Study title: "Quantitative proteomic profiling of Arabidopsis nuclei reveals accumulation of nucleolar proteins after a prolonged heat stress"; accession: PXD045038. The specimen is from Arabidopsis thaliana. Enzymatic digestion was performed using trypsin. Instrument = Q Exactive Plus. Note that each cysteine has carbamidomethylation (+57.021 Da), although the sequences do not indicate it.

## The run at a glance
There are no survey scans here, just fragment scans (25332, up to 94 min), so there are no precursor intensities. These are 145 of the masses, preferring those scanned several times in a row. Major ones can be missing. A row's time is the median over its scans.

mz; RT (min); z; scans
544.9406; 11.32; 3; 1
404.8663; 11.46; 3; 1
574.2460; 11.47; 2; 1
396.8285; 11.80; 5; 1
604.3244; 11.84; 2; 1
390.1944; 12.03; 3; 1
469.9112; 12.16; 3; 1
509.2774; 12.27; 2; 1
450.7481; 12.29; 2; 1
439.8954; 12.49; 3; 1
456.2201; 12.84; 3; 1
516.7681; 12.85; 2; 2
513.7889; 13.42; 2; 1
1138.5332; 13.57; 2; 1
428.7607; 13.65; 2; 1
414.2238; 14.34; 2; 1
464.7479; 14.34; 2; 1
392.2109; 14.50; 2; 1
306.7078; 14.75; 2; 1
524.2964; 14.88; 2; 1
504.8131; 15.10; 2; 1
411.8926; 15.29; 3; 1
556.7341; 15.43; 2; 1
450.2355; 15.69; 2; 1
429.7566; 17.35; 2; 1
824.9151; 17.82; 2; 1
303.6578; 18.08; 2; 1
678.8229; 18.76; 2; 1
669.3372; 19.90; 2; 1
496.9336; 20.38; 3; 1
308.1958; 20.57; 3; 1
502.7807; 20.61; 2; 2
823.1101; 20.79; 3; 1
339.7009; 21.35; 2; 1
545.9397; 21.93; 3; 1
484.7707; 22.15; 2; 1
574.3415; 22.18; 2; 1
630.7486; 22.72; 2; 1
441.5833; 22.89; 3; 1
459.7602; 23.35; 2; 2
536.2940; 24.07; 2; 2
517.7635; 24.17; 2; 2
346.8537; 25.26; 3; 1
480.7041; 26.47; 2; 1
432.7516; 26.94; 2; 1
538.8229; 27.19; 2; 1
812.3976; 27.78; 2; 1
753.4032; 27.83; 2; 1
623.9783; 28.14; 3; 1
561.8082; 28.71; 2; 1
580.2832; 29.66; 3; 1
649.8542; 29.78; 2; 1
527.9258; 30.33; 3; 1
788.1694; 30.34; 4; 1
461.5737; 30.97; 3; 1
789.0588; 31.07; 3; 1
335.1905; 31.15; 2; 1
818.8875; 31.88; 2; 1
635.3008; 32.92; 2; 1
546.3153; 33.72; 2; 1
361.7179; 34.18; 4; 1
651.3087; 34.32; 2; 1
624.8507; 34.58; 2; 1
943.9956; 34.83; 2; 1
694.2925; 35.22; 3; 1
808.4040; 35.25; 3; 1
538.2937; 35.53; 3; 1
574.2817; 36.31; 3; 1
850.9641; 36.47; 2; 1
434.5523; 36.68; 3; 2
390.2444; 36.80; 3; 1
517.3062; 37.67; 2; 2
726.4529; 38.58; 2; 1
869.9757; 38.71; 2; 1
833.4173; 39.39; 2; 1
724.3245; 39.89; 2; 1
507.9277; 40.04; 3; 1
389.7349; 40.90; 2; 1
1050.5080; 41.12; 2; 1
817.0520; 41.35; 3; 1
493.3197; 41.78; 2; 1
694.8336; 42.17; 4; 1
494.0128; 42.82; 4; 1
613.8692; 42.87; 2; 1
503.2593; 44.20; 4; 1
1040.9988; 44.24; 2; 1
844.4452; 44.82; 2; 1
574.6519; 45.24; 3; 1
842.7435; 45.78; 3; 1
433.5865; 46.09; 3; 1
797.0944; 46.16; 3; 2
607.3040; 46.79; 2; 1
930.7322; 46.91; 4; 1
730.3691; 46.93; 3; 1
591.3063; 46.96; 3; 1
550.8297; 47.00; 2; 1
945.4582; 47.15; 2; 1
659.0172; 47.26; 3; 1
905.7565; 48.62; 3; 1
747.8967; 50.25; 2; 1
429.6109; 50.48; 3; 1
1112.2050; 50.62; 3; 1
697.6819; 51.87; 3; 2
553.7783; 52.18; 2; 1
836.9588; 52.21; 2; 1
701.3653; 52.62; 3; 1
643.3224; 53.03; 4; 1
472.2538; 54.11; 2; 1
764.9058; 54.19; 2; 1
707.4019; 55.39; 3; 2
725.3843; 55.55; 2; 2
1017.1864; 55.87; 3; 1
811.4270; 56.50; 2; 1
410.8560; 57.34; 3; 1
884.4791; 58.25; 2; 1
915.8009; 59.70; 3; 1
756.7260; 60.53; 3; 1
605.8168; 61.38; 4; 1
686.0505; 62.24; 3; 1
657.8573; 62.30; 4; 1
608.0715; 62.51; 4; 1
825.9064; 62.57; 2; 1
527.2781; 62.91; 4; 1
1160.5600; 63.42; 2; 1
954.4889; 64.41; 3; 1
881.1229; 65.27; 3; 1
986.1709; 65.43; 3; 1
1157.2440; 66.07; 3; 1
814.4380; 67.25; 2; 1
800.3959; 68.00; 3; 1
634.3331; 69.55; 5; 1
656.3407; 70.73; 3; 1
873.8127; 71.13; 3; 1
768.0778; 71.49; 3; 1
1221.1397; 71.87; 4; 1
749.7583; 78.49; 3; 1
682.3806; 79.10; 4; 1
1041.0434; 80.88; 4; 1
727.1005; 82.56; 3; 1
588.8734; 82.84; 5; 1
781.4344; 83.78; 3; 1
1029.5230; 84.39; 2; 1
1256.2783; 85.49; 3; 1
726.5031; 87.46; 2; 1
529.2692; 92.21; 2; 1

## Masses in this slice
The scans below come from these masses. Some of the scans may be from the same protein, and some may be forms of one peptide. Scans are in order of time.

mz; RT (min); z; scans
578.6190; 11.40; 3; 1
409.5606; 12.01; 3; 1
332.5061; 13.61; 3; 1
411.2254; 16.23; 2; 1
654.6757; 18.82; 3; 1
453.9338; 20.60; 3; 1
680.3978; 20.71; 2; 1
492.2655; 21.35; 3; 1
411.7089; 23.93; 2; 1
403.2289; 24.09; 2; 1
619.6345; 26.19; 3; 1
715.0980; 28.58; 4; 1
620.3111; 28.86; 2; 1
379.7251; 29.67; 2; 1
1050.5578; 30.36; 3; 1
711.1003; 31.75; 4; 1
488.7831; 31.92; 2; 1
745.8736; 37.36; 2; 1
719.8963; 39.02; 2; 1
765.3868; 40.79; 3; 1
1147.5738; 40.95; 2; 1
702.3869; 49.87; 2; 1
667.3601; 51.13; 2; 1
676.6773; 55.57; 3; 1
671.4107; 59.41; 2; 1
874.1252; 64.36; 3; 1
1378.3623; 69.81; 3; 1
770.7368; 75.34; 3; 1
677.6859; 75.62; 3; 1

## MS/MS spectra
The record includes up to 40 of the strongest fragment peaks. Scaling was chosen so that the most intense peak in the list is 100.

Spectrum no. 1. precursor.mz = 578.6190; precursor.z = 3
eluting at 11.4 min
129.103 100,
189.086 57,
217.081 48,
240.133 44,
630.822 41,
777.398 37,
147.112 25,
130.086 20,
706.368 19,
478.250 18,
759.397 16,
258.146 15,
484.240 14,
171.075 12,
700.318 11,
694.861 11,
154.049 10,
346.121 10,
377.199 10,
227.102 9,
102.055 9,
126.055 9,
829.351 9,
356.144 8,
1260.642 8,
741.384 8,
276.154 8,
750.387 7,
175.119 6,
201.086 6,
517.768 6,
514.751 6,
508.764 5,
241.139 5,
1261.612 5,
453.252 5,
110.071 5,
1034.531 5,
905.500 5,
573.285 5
Ion assignments: y1 +K = 147.112, y2 +E = 276.154, y3 +T = 377.199, y4 +T = 478.250, y6 +EV = 706.368, y7 +A = 777.398, y8 +K = 905.500, y8^2 = 453.252, y9 +E = 1034.531, y9^2 = 517.768, y11 +PE = 1260.642, y11^2 = 630.822, y12^2 +K = 694.861, y13^2 +E = 759.397, b2 +SE = 217.081, b3 +E = 346.121, b6 +KPE = 700.318, b7 +E = 829.351, b9^2 +KA = 514.751, y1-18 = 129.103, y1-17 = 130.086, y2-18 = 258.146, y9-18^2 = 508.764, y10-18^2 = 573.285, y13-18^2 = 750.387, a2 = 189.086, AE internal = 201.086, PE internal = 227.102, PEE internal = 356.144, EEKP internal = 484.240, immonium E = 102.055
Putative peptide: SEEKPEEKAEVTTEK 99%
Source protein: Patellin-1 (PATL1, Q56WK6)

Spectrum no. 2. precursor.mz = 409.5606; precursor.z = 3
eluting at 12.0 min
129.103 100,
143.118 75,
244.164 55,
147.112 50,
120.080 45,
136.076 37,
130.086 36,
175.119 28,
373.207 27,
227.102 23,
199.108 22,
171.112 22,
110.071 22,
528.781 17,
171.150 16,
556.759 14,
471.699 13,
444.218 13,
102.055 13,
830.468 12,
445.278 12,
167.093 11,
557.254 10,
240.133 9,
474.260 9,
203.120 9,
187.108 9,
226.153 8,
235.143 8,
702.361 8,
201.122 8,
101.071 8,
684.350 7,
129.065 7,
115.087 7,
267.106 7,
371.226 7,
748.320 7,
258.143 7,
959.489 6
Ion assignments: y1 +K = 147.112, y3 +PE = 373.207, y3^2 = 187.108, y4 +T = 474.260, y6 +EV = 702.361, y7 +K = 830.468, y8 +E = 959.489, y9^2 +P = 528.781, b2 +AV = 171.112, y1-18 = 129.103, y1-17 = 130.086, y2-18 = 258.143, y6-18 = 684.350, a2 = 143.118, immonium E = 102.055
Putative peptide: AVPEKEVTPEK 99%
Source protein: Patellin-1 (PATL1, Q56WK6)

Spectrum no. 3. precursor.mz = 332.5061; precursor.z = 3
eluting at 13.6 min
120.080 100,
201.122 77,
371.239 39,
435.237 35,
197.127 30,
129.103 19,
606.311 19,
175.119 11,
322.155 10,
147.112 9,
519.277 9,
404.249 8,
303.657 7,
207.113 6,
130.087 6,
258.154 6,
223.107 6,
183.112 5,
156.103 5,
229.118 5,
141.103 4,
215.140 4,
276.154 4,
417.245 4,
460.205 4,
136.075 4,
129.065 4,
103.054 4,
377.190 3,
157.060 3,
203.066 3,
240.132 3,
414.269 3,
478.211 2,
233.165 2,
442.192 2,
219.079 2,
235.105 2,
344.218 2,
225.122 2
Ion assignments: y1 +K = 147.112, y2 +E = 276.154, y3 +K = 404.249, y4 +D = 519.277, y5 +S = 606.311, y5^2 = 303.657, y6^2 +F = 377.190, y1-18 = 129.103, y1-17 = 130.087, b2-18 = 225.122, a2 = 215.140, SDKE internal = 460.205, immonium F = 120.080
Putative peptide: ELFSDKEK 50% or EIFSDKEK 50%
Leucine and isoleucine cannot be told apart here.
Source protein: Patellin-1 (PATL1, Q56WK6) (or a close relative)

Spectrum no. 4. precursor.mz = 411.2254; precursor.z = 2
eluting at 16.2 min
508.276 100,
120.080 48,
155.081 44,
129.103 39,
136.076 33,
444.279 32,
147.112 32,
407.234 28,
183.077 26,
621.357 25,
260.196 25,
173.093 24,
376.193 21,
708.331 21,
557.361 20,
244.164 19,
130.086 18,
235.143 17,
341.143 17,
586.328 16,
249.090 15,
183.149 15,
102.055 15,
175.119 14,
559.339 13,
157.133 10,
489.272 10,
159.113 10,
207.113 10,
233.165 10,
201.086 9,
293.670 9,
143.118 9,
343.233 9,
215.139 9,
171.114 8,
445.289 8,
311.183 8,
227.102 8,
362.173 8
Ion assignments: y1 +K = 147.112, y2 +L = 260.196, y3 +M[Oxidation] = 407.234, y4 +T = 508.276, y5 +L = 621.357, y5^2 = 311.183, b2 +EA = 201.086, y1-18 = 129.103, y1-17 = 130.086, y3-64 = 343.233, y4-64 = 444.279, y5-64 = 557.361, b2-18 = 183.077, a1 = 102.055, a2 = 173.093, LTM[Oxidation] internal = 362.173
Putative peptide: EALTM[Oxidation]LK 99%
Source protein: Patellin-1 (PATL1, Q56WK6)

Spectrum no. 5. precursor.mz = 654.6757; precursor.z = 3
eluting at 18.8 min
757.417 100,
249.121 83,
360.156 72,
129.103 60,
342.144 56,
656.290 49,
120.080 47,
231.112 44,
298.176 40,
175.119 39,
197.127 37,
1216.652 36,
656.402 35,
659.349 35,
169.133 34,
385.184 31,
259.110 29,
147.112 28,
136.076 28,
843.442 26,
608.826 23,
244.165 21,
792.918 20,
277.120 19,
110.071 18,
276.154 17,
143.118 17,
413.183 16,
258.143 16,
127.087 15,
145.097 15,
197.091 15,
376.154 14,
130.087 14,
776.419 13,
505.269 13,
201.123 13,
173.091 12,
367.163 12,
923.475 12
Ion assignments: y1 +K = 147.112, y2 +E = 276.154, y10 = 1216.652, y10^2 = 608.826, y11^2 +T = 659.349, y13^2 +PV = 757.417, y14^2 +A = 792.918, y15^2 +T = 843.442, b2 +EF = 277.120, y1-18 = 129.103, y1-17 = 130.087, y2-18 = 258.143, b2-18 = 259.110, b3-18 = 360.156, a2 = 249.121, TA-28 internal = 145.097, PV-28 internal = 169.133, TA internal = 173.091, PV internal = 197.127, VT internal = 201.123, PVT internal = 298.176, immonium F = 120.080
Putative peptide: EFTAPVTPVKEEKTEEK 90%
Source protein: Patellin-1 (PATL1, Q56WK6)

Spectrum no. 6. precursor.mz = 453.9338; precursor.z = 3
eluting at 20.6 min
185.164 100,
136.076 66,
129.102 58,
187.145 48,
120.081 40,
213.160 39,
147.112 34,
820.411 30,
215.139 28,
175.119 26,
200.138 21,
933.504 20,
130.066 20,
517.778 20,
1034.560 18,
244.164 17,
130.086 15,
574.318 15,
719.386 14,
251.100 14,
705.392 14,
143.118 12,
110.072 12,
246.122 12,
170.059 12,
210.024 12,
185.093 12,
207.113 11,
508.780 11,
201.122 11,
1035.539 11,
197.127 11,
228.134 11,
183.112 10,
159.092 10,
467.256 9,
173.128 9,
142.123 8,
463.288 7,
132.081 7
Ion assignments: y1 +K = 147.112, y4 +TSK = 463.288, y6 +NQ = 705.392, y7 +D = 820.411, y8 +I = 933.504, y8^2 = 467.256, y9 +T = 1034.560, y9^2 = 517.778, y10^2 +I = 574.318, b2 +IV = 213.160, y1-18 = 129.102, y1-17 = 130.086, y9-18^2 = 508.780, a2 = 185.164
Putative peptide: IVITIDNQTSKK 99%
Source protein: Patellin-1 (PATL1, Q56WK6)

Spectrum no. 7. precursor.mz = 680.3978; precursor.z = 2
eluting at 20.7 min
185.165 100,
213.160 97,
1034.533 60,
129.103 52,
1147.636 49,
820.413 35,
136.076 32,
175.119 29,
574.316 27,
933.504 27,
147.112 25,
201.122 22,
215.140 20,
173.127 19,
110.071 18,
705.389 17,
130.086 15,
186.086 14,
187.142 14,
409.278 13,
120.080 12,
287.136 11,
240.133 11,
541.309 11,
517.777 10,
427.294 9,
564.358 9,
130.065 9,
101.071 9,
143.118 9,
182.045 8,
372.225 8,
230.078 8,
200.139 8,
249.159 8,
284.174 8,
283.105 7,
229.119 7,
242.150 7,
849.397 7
The same neutral mass as scan 6, in a different charge state and at about the same time. Recurring here: scan 6's b2, y1, y6, y7, y8, y9^2 and y10^2.
Ion assignments: y1 +K = 147.112, y6 = 705.389, y7 +D = 820.413, y8 +I = 933.504, y9 +T = 1034.533, y9^2 = 517.777, y10 +I = 1147.636, y10^2 = 574.316, b2 +IV = 213.160, b4 +IT = 427.294, y1-18 = 129.103, y1-17 = 130.086, b4-18 = 409.278, a2 = 185.165, IT-28 internal = 187.142, ID-28 internal = 201.122, IT internal = 215.140, ID internal = 229.119, DN internal = 230.078, immonium Q = 101.071
Putative peptide: IVITIDNQTSKK 99%
Source protein: Patellin-1 (PATL1, Q56WK6)

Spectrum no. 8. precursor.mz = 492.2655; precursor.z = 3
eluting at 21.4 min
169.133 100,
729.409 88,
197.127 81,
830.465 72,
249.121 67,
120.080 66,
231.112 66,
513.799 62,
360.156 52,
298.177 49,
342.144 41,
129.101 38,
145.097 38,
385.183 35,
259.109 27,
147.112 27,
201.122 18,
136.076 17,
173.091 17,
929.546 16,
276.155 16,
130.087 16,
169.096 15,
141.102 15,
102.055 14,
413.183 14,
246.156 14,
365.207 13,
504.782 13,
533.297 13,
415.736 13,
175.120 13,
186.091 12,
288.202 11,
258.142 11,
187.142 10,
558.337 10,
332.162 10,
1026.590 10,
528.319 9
Against scan 5, the neutral mass is about 487.23 Da lighter. Recurring here: that scan's y1 and y2. Shifted by that mass, divided by the ion's charge: that scan's y10 to 729.409 (y6 here), y10^2 to 365.207 (y6^2 here), y11^2 to 415.736 (y7^2 here), y13^2 to 513.799 (y9^2 here).
Ion assignments: y1 +K = 147.112, y2 +E = 276.155, y4 +KE = 533.297, y6 +PV = 729.409, y6^2 = 365.207, y7 +T = 830.465, y7^2 = 415.736, y8 +V = 929.546, y9 +P = 1026.590, y9^2 = 513.799, y1-18 = 129.101, y1-17 = 130.087, y2-18 = 258.142, y9-18^2 = 504.782, b2-18 = 259.109, b3-18 = 360.156, a1 = 102.055, a2 = 249.121, AP-28 internal = 141.102, TA-28 internal = 145.097, AP internal = 169.096, PV-28 internal = 169.133, TA internal = 173.091, PV internal = 197.127, VT internal = 201.122, PVT internal = 298.177, immonium F = 120.080
Putative peptide: EFTAPVTPVKEEK 99%
Source protein: Patellin-1 (PATL1, Q56WK6)

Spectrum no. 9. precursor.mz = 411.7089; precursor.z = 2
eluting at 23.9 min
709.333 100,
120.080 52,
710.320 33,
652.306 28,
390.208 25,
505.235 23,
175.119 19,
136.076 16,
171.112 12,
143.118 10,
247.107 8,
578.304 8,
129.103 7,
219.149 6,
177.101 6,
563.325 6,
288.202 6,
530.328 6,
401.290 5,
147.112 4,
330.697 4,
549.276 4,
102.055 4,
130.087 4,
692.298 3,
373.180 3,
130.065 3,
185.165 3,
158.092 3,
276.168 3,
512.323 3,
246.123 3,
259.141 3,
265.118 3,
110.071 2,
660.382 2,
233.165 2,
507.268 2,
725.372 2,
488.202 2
Ion assignments: y1 +R = 175.119, y4 +QDS = 505.235, y5 +F = 652.306, y6 +G = 709.333, b2 +LG = 171.112, y1-17 = 158.092, y4-17 = 488.202, y6-17 = 692.298, a2 = 143.118, immonium F = 120.080
Putative peptide: LGFQDSR 75% or LGFDQSR 20%
Two adjacent residues could be the other way round.
Source protein: hypothetical protein (AT9943_LOCUS20523, A0A7G2FIE9), if the peptide is right

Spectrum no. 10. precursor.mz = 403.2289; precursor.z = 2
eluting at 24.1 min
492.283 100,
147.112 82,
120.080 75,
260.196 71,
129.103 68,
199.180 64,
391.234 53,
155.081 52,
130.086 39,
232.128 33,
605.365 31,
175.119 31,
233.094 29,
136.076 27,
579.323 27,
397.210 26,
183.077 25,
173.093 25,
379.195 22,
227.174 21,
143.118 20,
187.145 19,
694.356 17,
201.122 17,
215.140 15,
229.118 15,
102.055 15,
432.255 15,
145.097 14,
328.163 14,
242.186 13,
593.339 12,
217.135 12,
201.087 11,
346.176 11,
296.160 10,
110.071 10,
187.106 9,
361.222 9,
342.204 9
Compared with scan 4, this peptide measures about 15.99 Da lighter. Shared peaks include that scan's b2, y1 and y2. Moved by the same mass: that scan's y3 to 391.234, y4 to 492.283, y5 to 605.365.
Ion assignments: y1 +K = 147.112, y2 +L = 260.196, y3 +M = 391.234, y4 +T = 492.283, y5 +L = 605.365, b2 +EA = 201.087, y1-18 = 129.103, y1-17 = 130.086, y2-18 = 242.186, b2-18 = 183.077, b3-18 = 296.160, b4-18 = 397.210, a1 = 102.055, a2 = 173.093, LT-28 internal = 187.145, LT internal = 215.140, TM internal = 233.094, LTM internal = 346.176
Putative peptide: EALTMLK 99%
Source protein: Patellin-1 (PATL1, Q56WK6)

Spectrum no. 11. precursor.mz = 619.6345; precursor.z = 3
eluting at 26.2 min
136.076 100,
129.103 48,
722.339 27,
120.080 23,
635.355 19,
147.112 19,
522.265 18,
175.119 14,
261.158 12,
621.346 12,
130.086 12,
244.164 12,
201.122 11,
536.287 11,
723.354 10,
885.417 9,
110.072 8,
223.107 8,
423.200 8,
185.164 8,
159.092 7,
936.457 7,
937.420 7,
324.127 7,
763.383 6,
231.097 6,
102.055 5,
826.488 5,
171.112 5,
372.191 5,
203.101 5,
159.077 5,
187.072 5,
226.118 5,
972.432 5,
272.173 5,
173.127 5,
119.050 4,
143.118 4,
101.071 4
Ion assignments: y1 +K = 147.112, y2 +N = 261.158, y4 +FQ = 536.287, y6 +GE = 722.339, y7 +Y = 885.417, y8 +S = 972.432, b2 +EG = 187.072, b3 +H = 324.127, b4 +V = 423.200, b5 +V = 522.265, b6 +I = 635.355, y1-18 = 129.103, y1-17 = 130.086, y3-17 = 372.191, b4-18^2 = 203.101, a1 = 102.055, a2 = 159.077, immonium Q = 101.071, immonium H = 110.072, immonium F = 120.080, immonium Y = 136.076
Putative peptide: EGHVVIYSSYGEFQNK 99%
Source protein: Patellin-1 (PATL1, Q56WK6)

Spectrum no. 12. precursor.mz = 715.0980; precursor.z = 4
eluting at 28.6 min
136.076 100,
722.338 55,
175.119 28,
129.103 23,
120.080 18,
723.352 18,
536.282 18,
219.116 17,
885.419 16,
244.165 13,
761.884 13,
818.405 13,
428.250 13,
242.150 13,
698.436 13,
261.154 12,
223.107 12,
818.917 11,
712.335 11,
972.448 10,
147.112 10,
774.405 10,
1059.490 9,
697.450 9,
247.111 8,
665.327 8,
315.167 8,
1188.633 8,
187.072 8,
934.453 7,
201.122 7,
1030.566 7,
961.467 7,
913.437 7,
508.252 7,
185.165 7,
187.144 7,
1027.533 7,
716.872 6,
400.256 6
Relative to scan 11, this peptide measures about 1000.48 Da heavier. The peaks in common include that scan's y1, y2, y4, y6, y7 and y8.
Ion assignments: y1 +K = 147.112, y2 +N = 261.154, y4 +FQ = 536.282, y5 +E = 665.327, y6 +G = 722.338, y7 +Y = 885.419, y8 +S = 972.448, y9 +S = 1059.490, b2 +M[Oxidation]V = 247.111, b13^2 = 712.335, b14^2 +V = 761.884, b14^3 = 508.252, b15^2 +I = 818.405, y1-18 = 129.103, b17-18^2 = 934.453, a2 = 219.116, EG internal = 187.072, KEG internal = 315.167, immonium F = 120.080, immonium Y = 136.076
Putative peptide: M[Oxidation]VFAHGVDKEGHVVIYSSYGEFQNK 99%
Source protein: Patellin-1 (PATL1, Q56WK6)

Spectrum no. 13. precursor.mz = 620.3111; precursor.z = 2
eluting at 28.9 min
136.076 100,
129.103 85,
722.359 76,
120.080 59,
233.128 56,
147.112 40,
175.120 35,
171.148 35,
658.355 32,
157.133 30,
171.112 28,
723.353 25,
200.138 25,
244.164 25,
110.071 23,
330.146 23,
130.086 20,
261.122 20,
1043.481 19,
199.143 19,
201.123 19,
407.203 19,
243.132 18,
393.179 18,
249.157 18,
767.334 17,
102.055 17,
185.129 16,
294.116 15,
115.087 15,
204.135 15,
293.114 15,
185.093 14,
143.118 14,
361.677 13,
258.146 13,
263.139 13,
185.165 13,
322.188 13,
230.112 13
Ion assignments: y1 +K = 147.112, y2 +P = 244.164, y6 = 722.359, y6^2 = 361.677, b2 +LG = 171.112, b3 +S = 258.146, y1-18 = 129.103, y1-17 = 130.086, y6-64 = 658.355, a2 = 143.118, immonium F = 120.080, immonium Y = 136.076
Putative peptide: LGSPYPFSM[Oxidation]PK 99%
Source protein: Laccase-3 (LAC3, Q56YT0)

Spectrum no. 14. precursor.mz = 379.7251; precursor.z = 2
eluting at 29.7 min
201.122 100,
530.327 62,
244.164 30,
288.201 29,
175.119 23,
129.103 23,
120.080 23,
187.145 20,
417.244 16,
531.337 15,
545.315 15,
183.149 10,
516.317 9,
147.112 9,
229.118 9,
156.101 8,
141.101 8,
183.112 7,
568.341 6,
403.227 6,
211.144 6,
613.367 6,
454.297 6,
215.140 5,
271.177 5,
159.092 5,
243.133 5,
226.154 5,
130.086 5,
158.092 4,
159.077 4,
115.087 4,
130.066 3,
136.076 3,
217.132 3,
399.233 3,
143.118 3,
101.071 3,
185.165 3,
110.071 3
Ion assignments: -
Putative peptide: no peptide assigned

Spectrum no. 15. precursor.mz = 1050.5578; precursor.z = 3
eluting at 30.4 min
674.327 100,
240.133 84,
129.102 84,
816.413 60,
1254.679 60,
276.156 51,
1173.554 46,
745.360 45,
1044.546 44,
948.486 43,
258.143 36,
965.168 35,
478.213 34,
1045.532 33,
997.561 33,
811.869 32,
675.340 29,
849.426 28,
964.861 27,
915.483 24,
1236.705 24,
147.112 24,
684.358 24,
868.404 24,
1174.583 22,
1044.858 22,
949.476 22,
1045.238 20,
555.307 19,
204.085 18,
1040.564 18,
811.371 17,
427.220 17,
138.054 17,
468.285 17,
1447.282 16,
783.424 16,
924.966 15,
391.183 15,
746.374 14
Ion assignments: y1 +K = 147.112, y2 +E = 276.156, y3 +D = 391.183, y4 +S = 478.213, y6 +PV = 674.327, y7 +A = 745.360, y8 +A = 816.413, y9 +V = 915.483, y11 +EE = 1173.554, y16^2 = 849.426, y18^2 +PT = 948.486, b2 +EK = 258.143, b4 +PI = 468.285, b6 +TD = 684.358, b9 +KEV = 1040.564, b11 +TI = 1254.679, y1-18 = 129.102, b2-18 = 240.133, b11-18 = 1236.705, precursor-18^3 = 1044.546, precursor-17^3 = 1044.858, PITD internal = 427.220
Putative peptide: EKPITDKEVTIPTPVAEKEEVAAPVSDEK 99%
Source protein: Patellin-1 (PATL1, Q56WK6)

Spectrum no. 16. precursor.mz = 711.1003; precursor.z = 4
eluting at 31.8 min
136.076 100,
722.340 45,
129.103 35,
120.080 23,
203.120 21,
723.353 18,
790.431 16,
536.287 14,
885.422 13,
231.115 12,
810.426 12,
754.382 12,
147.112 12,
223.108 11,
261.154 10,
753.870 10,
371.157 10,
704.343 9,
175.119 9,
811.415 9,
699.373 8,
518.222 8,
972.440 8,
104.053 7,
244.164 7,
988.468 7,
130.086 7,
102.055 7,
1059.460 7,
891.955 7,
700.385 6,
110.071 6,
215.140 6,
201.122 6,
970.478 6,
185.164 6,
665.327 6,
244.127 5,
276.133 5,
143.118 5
Relative to scan 12, the neutral mass is about 15.99 Da lighter. The peaks in common include that scan's y1, y2, y4, y5, y6, y7 and y8. Shifted by that mass, divided by the ion's charge: scan 12's b2 to 231.115, b13^2 to 704.343, b15^2 to 810.426.
Ion assignments: y1 +K = 147.112, y2 +N = 261.154, y4 +FQ = 536.287, y5 +E = 665.327, y6 +G = 722.340, y7 +Y = 885.422, y8 +S = 972.440, y9 +S = 1059.460, b2 +MV = 231.115, b13^2 = 704.343, b14^2 +V = 753.870, b15^2 +I = 810.426, b16^2 +Y = 891.955, y1-18 = 129.103, y1-17 = 130.086, y2-17 = 244.127, b18-17^2 = 970.478, a2 = 203.120, FQ internal = 276.133, immonium E = 102.055, immonium M = 104.053, immonium H = 110.071, immonium F = 120.080, immonium Y = 136.076
Putative peptide: MVFAHGVDKEGHVVIYSSYGEFQNK 99%
Source protein: Patellin-1 (PATL1, Q56WK6)

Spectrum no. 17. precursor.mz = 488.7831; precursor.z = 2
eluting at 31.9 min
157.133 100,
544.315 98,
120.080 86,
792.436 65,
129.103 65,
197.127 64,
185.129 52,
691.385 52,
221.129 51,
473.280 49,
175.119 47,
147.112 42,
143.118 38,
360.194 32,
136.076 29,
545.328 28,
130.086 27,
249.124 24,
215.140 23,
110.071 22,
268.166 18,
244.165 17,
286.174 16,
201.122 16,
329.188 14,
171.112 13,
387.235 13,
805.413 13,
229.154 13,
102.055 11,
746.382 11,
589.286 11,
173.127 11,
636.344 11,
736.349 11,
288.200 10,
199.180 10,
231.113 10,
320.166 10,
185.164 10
Ion assignments: y1 +R = 175.119, y3 +AN = 360.194, y4 +I = 473.280, y5 +A = 544.315, y6 +F = 691.385, y7 +T = 792.436, b2 +AL = 185.129, b3 +T = 286.174, b3-18 = 268.166, a2 = 157.133, LT-18 internal = 197.127, LT internal = 215.140, TF-28 internal = 221.129, TF-18 internal = 231.113, TF internal = 249.124, immonium F = 120.080
Putative peptide: ALTFAIANR 99%
Source protein: Cytosolic sulfotransferase 17 (SOT17, Q9FZ80) (or a close relative)

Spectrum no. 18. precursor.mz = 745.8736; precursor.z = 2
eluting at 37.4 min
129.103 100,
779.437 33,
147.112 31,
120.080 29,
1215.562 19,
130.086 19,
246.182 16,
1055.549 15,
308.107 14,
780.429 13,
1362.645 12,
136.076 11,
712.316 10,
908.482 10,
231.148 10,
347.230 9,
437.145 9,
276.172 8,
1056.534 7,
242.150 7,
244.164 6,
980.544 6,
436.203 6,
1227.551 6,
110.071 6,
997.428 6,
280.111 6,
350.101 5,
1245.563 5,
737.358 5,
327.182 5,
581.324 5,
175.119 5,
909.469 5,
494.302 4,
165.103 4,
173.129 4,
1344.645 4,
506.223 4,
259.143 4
Ion assignments: y1 +K = 147.112, y2 +V = 246.182, y3 +T = 347.230, y4 +F = 494.302, y5 +S = 581.324, y7 +PT = 779.437, y8 +E = 908.482, y9 +F = 1055.549, y10 +C = 1215.562, y11 +F = 1362.645, b2 +KF = 276.172, b3 +C = 436.203, b5 +FE = 712.316, b8 +PTS = 997.428, b10 +FT = 1245.563, b11 +V = 1344.645, y1-18 = 129.103, y1-17 = 130.086, b2-17 = 259.143, b10-18 = 1227.551, precursor-17^2 = 737.358, FC-28 internal = 280.111, FC internal = 308.107, immonium F = 120.080
Putative peptide: KFCFEPTSFTVK 99%
Source protein: Oxygen-evolving enhancer protein 1-1, chloroplastic (PSBO1, P23321) (or a close relative)

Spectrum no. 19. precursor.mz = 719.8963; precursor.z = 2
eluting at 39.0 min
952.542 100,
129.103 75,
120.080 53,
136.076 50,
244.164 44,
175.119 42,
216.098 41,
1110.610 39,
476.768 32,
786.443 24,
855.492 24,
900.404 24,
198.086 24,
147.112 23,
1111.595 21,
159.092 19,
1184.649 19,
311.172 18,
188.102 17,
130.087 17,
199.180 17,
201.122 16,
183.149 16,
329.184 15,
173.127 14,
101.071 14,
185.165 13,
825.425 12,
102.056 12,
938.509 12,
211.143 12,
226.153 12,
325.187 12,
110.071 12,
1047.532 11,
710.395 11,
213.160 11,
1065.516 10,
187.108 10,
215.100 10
Ion assignments: y1 +R = 175.119, y8 = 855.492, y9 +P = 952.542, y9^2 = 476.768, y11 +GT = 1110.610, b2 +NT = 216.098, b3 +I = 329.184, b2-18 = 198.086, b3-18 = 311.172, a2 = 188.102, immonium W = 159.092
Putative peptide: NTIGTPPGGWVAIR 90%
Source protein: Laccase-3 (LAC3, Q56YT0) (or a close relative)

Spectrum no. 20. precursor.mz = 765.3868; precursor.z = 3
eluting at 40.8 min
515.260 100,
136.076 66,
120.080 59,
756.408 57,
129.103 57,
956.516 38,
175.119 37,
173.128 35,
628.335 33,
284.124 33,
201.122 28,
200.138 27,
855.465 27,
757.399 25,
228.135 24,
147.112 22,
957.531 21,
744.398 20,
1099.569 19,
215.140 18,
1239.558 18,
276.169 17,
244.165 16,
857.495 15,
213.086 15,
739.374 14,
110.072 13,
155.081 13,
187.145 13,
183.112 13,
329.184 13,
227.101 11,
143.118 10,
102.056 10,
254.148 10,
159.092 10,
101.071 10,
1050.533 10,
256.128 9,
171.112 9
Ion assignments: y1 +R = 175.119, y5 = 515.260, y6 +L = 628.335, y7 +Q = 756.408, y8 +V = 855.465, y9 +T = 956.516, b2 +FK = 276.169, b11 = 1239.558, y7-17 = 739.374, GI-28 internal = 143.118, PG internal = 155.081, GI internal = 171.112, VT-28 internal = 173.128, VT-18 internal = 183.112, VQ-28 internal = 200.138, VT internal = 201.122, VQ internal = 228.135, TVQ internal = 329.184, immonium Q = 101.071, immonium E = 102.056, immonium F = 120.080, immonium Y = 136.076
Putative peptide: FKEEDGIDYAAVTVQLPGGER 90%
Source protein: Oxygen-evolving enhancer protein 1-1, chloroplastic (PSBO1, P23321) (or a close relative)

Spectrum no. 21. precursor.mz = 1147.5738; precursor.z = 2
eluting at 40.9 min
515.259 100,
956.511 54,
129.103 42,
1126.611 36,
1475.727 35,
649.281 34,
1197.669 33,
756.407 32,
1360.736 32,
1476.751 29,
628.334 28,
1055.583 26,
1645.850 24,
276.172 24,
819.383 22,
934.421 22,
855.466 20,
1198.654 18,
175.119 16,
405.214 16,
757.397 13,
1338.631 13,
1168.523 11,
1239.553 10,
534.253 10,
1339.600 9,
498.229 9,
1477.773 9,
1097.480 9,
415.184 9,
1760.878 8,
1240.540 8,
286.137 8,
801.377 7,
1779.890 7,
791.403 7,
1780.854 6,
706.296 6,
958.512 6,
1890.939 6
Same neutral mass as scan 20, at another charge and at about the same time. Shared peaks include scan 20's b2, b11, y1, y5, y6, y7, y8 and y9.
Ion assignments: y1 +R = 175.119, y5 = 515.259, y6 +L = 628.334, y7 +Q = 756.407, y8 +V = 855.466, y9 +T = 956.511, y10 +V = 1055.583, y11 +A = 1126.611, y12 +A = 1197.669, y13 +Y = 1360.736, y14 +D = 1475.727, y16 +GI = 1645.850, y17 +D = 1760.878, b2 +FK = 276.172, b3 +E = 405.214, b4 +E = 534.253, b5 +D = 649.281, b6 +G = 706.296, b7 +I = 819.383, b8 +D = 934.421, b9 +Y = 1097.480, b10 +A = 1168.523, b11 +A = 1239.553, b12 +V = 1338.631, b16 = 1779.890, y5-17 = 498.229, b7-18 = 801.377, DGI internal = 286.137, EDGI internal = 415.184
Putative peptide: FKEEDGIDYAAVTVQLPGGER 99%
Source protein: Oxygen-evolving enhancer protein 1-1, chloroplastic (PSBO1, P23321) (or a close relative)

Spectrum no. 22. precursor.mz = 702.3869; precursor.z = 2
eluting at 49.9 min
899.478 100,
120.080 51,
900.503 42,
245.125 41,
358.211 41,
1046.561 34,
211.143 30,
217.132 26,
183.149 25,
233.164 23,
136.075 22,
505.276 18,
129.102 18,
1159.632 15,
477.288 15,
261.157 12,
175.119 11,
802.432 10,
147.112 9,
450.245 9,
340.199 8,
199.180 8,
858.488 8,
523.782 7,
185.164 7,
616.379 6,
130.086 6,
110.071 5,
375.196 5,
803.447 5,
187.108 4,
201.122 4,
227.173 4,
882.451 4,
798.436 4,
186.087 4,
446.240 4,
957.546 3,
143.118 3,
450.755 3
Ion assignments: y1 +R = 175.119, y5 = 616.379, y7 +GE = 802.432, y8 +P = 899.478, y8^2 = 450.245, y9 +F = 1046.561, y9^2 = 523.782, y10 +I = 1159.632, b2 +FP = 245.125, b3 +I = 358.211, b4 +F = 505.276, y8-17 = 882.451, b3-18 = 340.199, a2 = 217.132, PI-28 internal = 183.149, TV internal = 201.122, PI internal = 211.143, IF-28 internal = 233.164, IF internal = 261.157, immonium F = 120.080
Putative peptide: FPIFPGETVQLR 99%
Source protein: Laccase-3 (LAC3, Q56YT0)

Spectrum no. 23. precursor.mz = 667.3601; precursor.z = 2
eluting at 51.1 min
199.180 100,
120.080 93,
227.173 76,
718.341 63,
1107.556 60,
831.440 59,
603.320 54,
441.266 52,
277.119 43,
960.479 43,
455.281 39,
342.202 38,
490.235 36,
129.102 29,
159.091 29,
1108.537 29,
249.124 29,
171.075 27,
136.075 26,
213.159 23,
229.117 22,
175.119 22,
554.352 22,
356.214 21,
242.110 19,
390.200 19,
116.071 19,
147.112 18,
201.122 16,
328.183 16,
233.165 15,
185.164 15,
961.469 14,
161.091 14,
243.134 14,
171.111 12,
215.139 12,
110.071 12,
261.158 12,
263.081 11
Ion assignments: y1 +R = 175.119, y4 +SNN = 490.235, y5 +L = 603.320, y6 +D = 718.341, y7 +L = 831.440, y8 +E = 960.479, y9 +F = 1107.556, b2 +LL = 227.173, a2 = 199.180, LS internal = 201.122, EL-28 internal = 215.139, LD internal = 229.117, LF-28 internal = 233.165, EL internal = 243.134, FE-28 internal = 249.124, LF internal = 261.158, FE internal = 277.119, LDL internal = 342.202, LFE internal = 390.200, immonium F = 120.080
Putative peptide: LLFELDLSNNR 99%
Source protein: Leucine-rich repeat extensin-like protein 3 (LRX3, Q9T0K5) (or a close relative)

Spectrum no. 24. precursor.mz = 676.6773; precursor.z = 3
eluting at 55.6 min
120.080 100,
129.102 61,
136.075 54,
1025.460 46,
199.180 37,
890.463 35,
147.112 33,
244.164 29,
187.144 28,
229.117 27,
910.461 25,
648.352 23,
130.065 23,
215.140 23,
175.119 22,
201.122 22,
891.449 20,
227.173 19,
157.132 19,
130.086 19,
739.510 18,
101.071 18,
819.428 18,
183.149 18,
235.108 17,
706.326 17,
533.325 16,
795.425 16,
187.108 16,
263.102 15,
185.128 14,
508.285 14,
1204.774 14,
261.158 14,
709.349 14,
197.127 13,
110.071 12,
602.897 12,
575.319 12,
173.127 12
Ion assignments: y1 +K = 147.112, y5 = 533.325, y6 +D = 648.352, y7 +F = 795.425, y8 +D = 910.461, y9 +D = 1025.460, b7 = 819.428, b8 +A = 890.463, y1-18 = 129.102, y1-17 = 130.086, immonium F = 120.080
Putative peptide: SDLKDFLAIDDFDTATIK 90%
Source protein: Ornithine transcarbamylase, chloroplastic (OTC, O50039)

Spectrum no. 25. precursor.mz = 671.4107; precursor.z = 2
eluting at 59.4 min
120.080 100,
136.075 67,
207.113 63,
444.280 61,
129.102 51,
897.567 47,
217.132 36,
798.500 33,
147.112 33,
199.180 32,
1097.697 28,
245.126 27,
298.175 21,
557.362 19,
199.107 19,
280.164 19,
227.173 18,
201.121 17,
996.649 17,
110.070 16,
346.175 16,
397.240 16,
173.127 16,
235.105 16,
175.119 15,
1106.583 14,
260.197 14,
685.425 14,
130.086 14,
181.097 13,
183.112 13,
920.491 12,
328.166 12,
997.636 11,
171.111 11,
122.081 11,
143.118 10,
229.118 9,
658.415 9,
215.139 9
Ion assignments: y1 +K = 147.112, y2 +L = 260.197, y4 +PS = 444.280, y5 +L = 557.362, y6 +Q = 685.425, y7 +L = 798.500, y8 +V = 897.567, y9 +V = 996.649, y10 +T = 1097.697, b2 +FP = 245.126, b3 +T = 346.175, y1-18 = 129.102, y1-17 = 130.086, b3-18 = 328.166, a2 = 217.132, PT-28 internal = 171.111, TV-28 internal = 173.127, PT-18 internal = 181.097, TV-18 internal = 183.112, PT internal = 199.107, TV internal = 201.121, PTV-18 internal = 280.164, PTV internal = 298.175, immonium F = 120.080
Putative peptide: FPTVVLQLPSLK 99%
Source protein: Leucine-rich repeat extensin-like protein 3 (LRX3, Q9T0K5) (or a close relative)

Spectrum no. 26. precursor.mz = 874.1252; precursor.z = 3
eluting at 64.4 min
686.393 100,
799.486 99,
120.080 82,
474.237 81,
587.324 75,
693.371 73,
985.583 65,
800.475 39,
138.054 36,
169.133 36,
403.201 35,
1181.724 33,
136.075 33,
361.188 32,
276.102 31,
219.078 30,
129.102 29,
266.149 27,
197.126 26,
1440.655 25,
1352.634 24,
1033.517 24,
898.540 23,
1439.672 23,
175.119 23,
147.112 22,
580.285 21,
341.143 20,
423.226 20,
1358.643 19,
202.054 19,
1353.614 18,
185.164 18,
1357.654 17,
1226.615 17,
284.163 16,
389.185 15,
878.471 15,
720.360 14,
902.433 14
Ion assignments: y1 +R = 175.119, y3 +NN = 403.201, y4 +A = 474.237, y5 +L = 587.324, y6 +V = 686.393, y7 +I = 799.486, y8 +V = 898.540, y9 +S = 985.583, b4 = 580.285, b5 +L = 693.371, b8 +PEN = 1033.517, b11 +FGD = 1352.634, b12 +S = 1439.672, b7-17 = 902.433, PV-28 internal = 169.133, PV internal = 197.126, SPV-18 internal = 266.149, SPV internal = 284.163, PEN internal = 341.143, immonium F = 120.080
Putative peptide: FRFELPENFGDSPVSVIVLANNR 99%
Source protein: Leucine-rich repeat extensin-like protein 3 (LRX3, Q9T0K5)

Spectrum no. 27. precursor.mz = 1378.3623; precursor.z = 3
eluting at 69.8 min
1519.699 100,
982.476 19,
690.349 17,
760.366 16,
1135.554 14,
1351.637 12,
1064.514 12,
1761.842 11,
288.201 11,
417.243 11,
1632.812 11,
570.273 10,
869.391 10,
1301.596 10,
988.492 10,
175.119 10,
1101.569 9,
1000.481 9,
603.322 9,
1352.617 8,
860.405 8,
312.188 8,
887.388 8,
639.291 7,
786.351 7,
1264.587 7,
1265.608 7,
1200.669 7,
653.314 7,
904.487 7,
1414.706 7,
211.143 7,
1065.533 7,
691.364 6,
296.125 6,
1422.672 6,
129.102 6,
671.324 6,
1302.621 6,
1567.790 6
Ion assignments: y1 +R = 175.119, y2 +L = 288.201, y3 +E = 417.243, y4 +W = 603.322, y5 +S = 690.349, y7 +TL = 904.487, y8 +C = 1064.514, y9 +A = 1135.554, y10 +E = 1264.587, y11 +S = 1351.637, y12 +A = 1422.672, y13 +P = 1519.699, y13^2 = 760.366, y14 +L = 1632.812, y15 +E = 1761.842, y17^2 +TI = 988.492, b7 = 786.351, b8 +T = 887.388, b9 +I = 1000.481, b12 +TEA = 1301.596, b13 +I = 1414.706, b3-18 = 296.125, b6-18 = 639.291, b8-18 = 869.391, b9-18 = 982.476, PL internal = 211.143, TPL internal = 312.188, PLTEE internal = 570.273, PLTEET internal = 671.324
Putative peptide: DTPLTEETITEAIVKPAANYTIELPASEACTLSWELR 99%
Source protein: Patellin-1 (PATL1, Q56WK6)

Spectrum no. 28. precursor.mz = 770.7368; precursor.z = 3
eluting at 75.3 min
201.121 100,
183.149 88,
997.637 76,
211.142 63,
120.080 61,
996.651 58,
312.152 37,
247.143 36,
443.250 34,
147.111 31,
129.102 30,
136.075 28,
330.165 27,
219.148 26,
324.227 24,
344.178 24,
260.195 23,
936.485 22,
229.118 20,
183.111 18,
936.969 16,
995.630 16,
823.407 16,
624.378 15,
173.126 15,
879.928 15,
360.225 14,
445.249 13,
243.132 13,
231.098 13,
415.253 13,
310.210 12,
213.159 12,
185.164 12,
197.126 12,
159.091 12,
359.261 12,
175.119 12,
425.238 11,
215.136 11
Ion assignments: y1 +K = 147.111, y2 +L = 260.195, y3 +V = 359.261, y13^2 = 823.407, y14^2 +L = 879.928, y15^2 +L = 936.485, b2 +DI = 229.118, y1-18 = 129.102, a2 = 201.121, IPI internal = 324.227, immonium W = 159.091
Putative peptide: DIPILLGEWWDRNPMDVLK 90%
Source protein: Laccase-3 (LAC3, Q56YT0)

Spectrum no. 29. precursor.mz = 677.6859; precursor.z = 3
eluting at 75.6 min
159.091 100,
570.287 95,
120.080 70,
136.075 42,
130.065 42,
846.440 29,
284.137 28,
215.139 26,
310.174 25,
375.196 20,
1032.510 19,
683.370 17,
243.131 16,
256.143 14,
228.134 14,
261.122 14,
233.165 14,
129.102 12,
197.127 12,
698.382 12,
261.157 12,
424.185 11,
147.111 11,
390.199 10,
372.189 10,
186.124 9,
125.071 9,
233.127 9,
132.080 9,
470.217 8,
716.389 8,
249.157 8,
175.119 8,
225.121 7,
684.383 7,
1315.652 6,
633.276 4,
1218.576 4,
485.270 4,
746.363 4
Ion assignments: y1 +K = 147.111, y2 +Y = 310.174, y4 +PY = 570.287, y5 +I = 683.370, y6 +Y = 846.440, y7 +W = 1032.510, y8 +W = 1218.576, y9 +P = 1315.652, b2 +EL = 243.131, b3 +F = 390.199, b6 +INV = 716.389, y1-18 = 129.102, b2-18 = 225.121, b3-18 = 372.189, b4-18 = 485.270, b6-18 = 698.382, a2 = 215.139, VP internal = 197.127, IN internal = 228.134, PY-28 internal = 233.127, LF-28 internal = 233.165, PW-28 internal = 256.143, PY internal = 261.122, LF internal = 261.157, PW internal = 284.137, FIN internal = 375.196, PYY internal = 424.185, PWW internal = 470.217, PWWY internal = 633.276, PWWYI internal = 746.363, immonium F = 120.080, immonium Y = 136.075, immonium W = 159.091
Putative peptide: ELFINVPWWYIPYYK 99%
Source protein: Patellin-1 (PATL1, Q56WK6) (or a close relative)

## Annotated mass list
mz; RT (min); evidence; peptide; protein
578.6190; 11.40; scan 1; SEEKPEEKAEVTTEK; PATL1
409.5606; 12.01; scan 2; AVPEKEVTPEK; PATL1
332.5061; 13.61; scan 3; ELFSDKEK (I or L uncertain); PATL1 (or a close relative)
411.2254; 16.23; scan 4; EALTM[Oxidation]LK; PATL1
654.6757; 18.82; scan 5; EFTAPVTPVKEEKTEEK; PATL1
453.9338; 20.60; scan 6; IVITIDNQTSKK; PATL1
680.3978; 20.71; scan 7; IVITIDNQTSKK; PATL1
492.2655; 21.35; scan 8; EFTAPVTPVKEEK; PATL1
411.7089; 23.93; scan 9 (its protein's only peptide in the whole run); LGFQDSR (uncertain); hypothetical protein (A0A7G2FIE9), if the peptide is right (rests on one peptide)
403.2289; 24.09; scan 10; EALTMLK; PATL1
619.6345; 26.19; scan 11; EGHVVIYSSYGEFQNK; PATL1
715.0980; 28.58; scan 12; M[Oxidation]VFAHGVDKEGHVVIYSSYGEFQNK; PATL1
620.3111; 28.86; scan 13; LGSPYPFSM[Oxidation]PK; LAC3
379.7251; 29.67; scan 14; unknown; -
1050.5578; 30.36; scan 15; EKPITDKEVTIPTPVAEKEEVAAPVSDEK; PATL1
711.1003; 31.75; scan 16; MVFAHGVDKEGHVVIYSSYGEFQNK; PATL1
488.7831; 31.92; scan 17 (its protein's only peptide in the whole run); ALTFAIANR; SOT17 (or a close relative) (rests on one peptide)
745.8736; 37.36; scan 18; KFCFEPTSFTVK; PSBO1 (or a close relative)
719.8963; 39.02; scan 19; NTIGTPPGGWVAIR; LAC3 (or a close relative)
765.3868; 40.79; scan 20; FKEEDGIDYAAVTVQLPGGER; PSBO1 (or a close relative)
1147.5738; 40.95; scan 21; FKEEDGIDYAAVTVQLPGGER; PSBO1 (or a close relative)
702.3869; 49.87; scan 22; FPIFPGETVQLR; LAC3
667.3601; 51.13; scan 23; LLFELDLSNNR; LRX3 (or a close relative)
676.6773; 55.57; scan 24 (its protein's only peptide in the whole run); SDLKDFLAIDDFDTATIK; OTC (rests on one peptide)
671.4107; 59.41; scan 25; FPTVVLQLPSLK; LRX3 (or a close relative)
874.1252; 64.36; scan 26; FRFELPENFGDSPVSVIVLANNR; LRX3
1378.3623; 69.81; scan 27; DTPLTEETITEAIVKPAANYTIELPASEACTLSWELR; PATL1
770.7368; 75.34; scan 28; DIPILLGEWWDRNPMDVLK; LAC3
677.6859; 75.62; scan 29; ELFINVPWWYIPYYK; PATL1 (or a close relative)

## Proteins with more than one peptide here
- Scans 1, 2, 3, 4, 5, 6, 7, 8, 10, 11, 12, 15, 16, 27 and 29: 12 peptides of Patellin-1 (PATL1, Q56WK6). These scans cover residues 20-59, 112-128, 178-192, 272-278, 305-337, 406-420, 466-502 and 552-563 of its 573 residues. 2 of the peptides could also come from a close relative.
- Scans 13, 19, 22 and 28: 4 peptides of Laccase-3 (LAC3, Q56YT0). These scans cover residues 148-158, 160-178, 213-224 and 508-521 of its 570 residues. 1 of the peptides could also come from a close relative.
- Scans 18, 20 and 21: 2 peptides of Oxygen-evolving enhancer protein 1-1, chloroplastic (PSBO1, P23321). These scans cover residues 135-146 and 188-208 of its 332 residues. Each could also come from a close relative.
- Scans 23, 25 and 26: 3 peptides of Leucine-rich repeat extensin-like protein 3 (LRX3, Q9T0K5). These scans cover residues 163-173, 178-189 and 221-243 of its 760 residues. 2 of the peptides could also come from a close relative.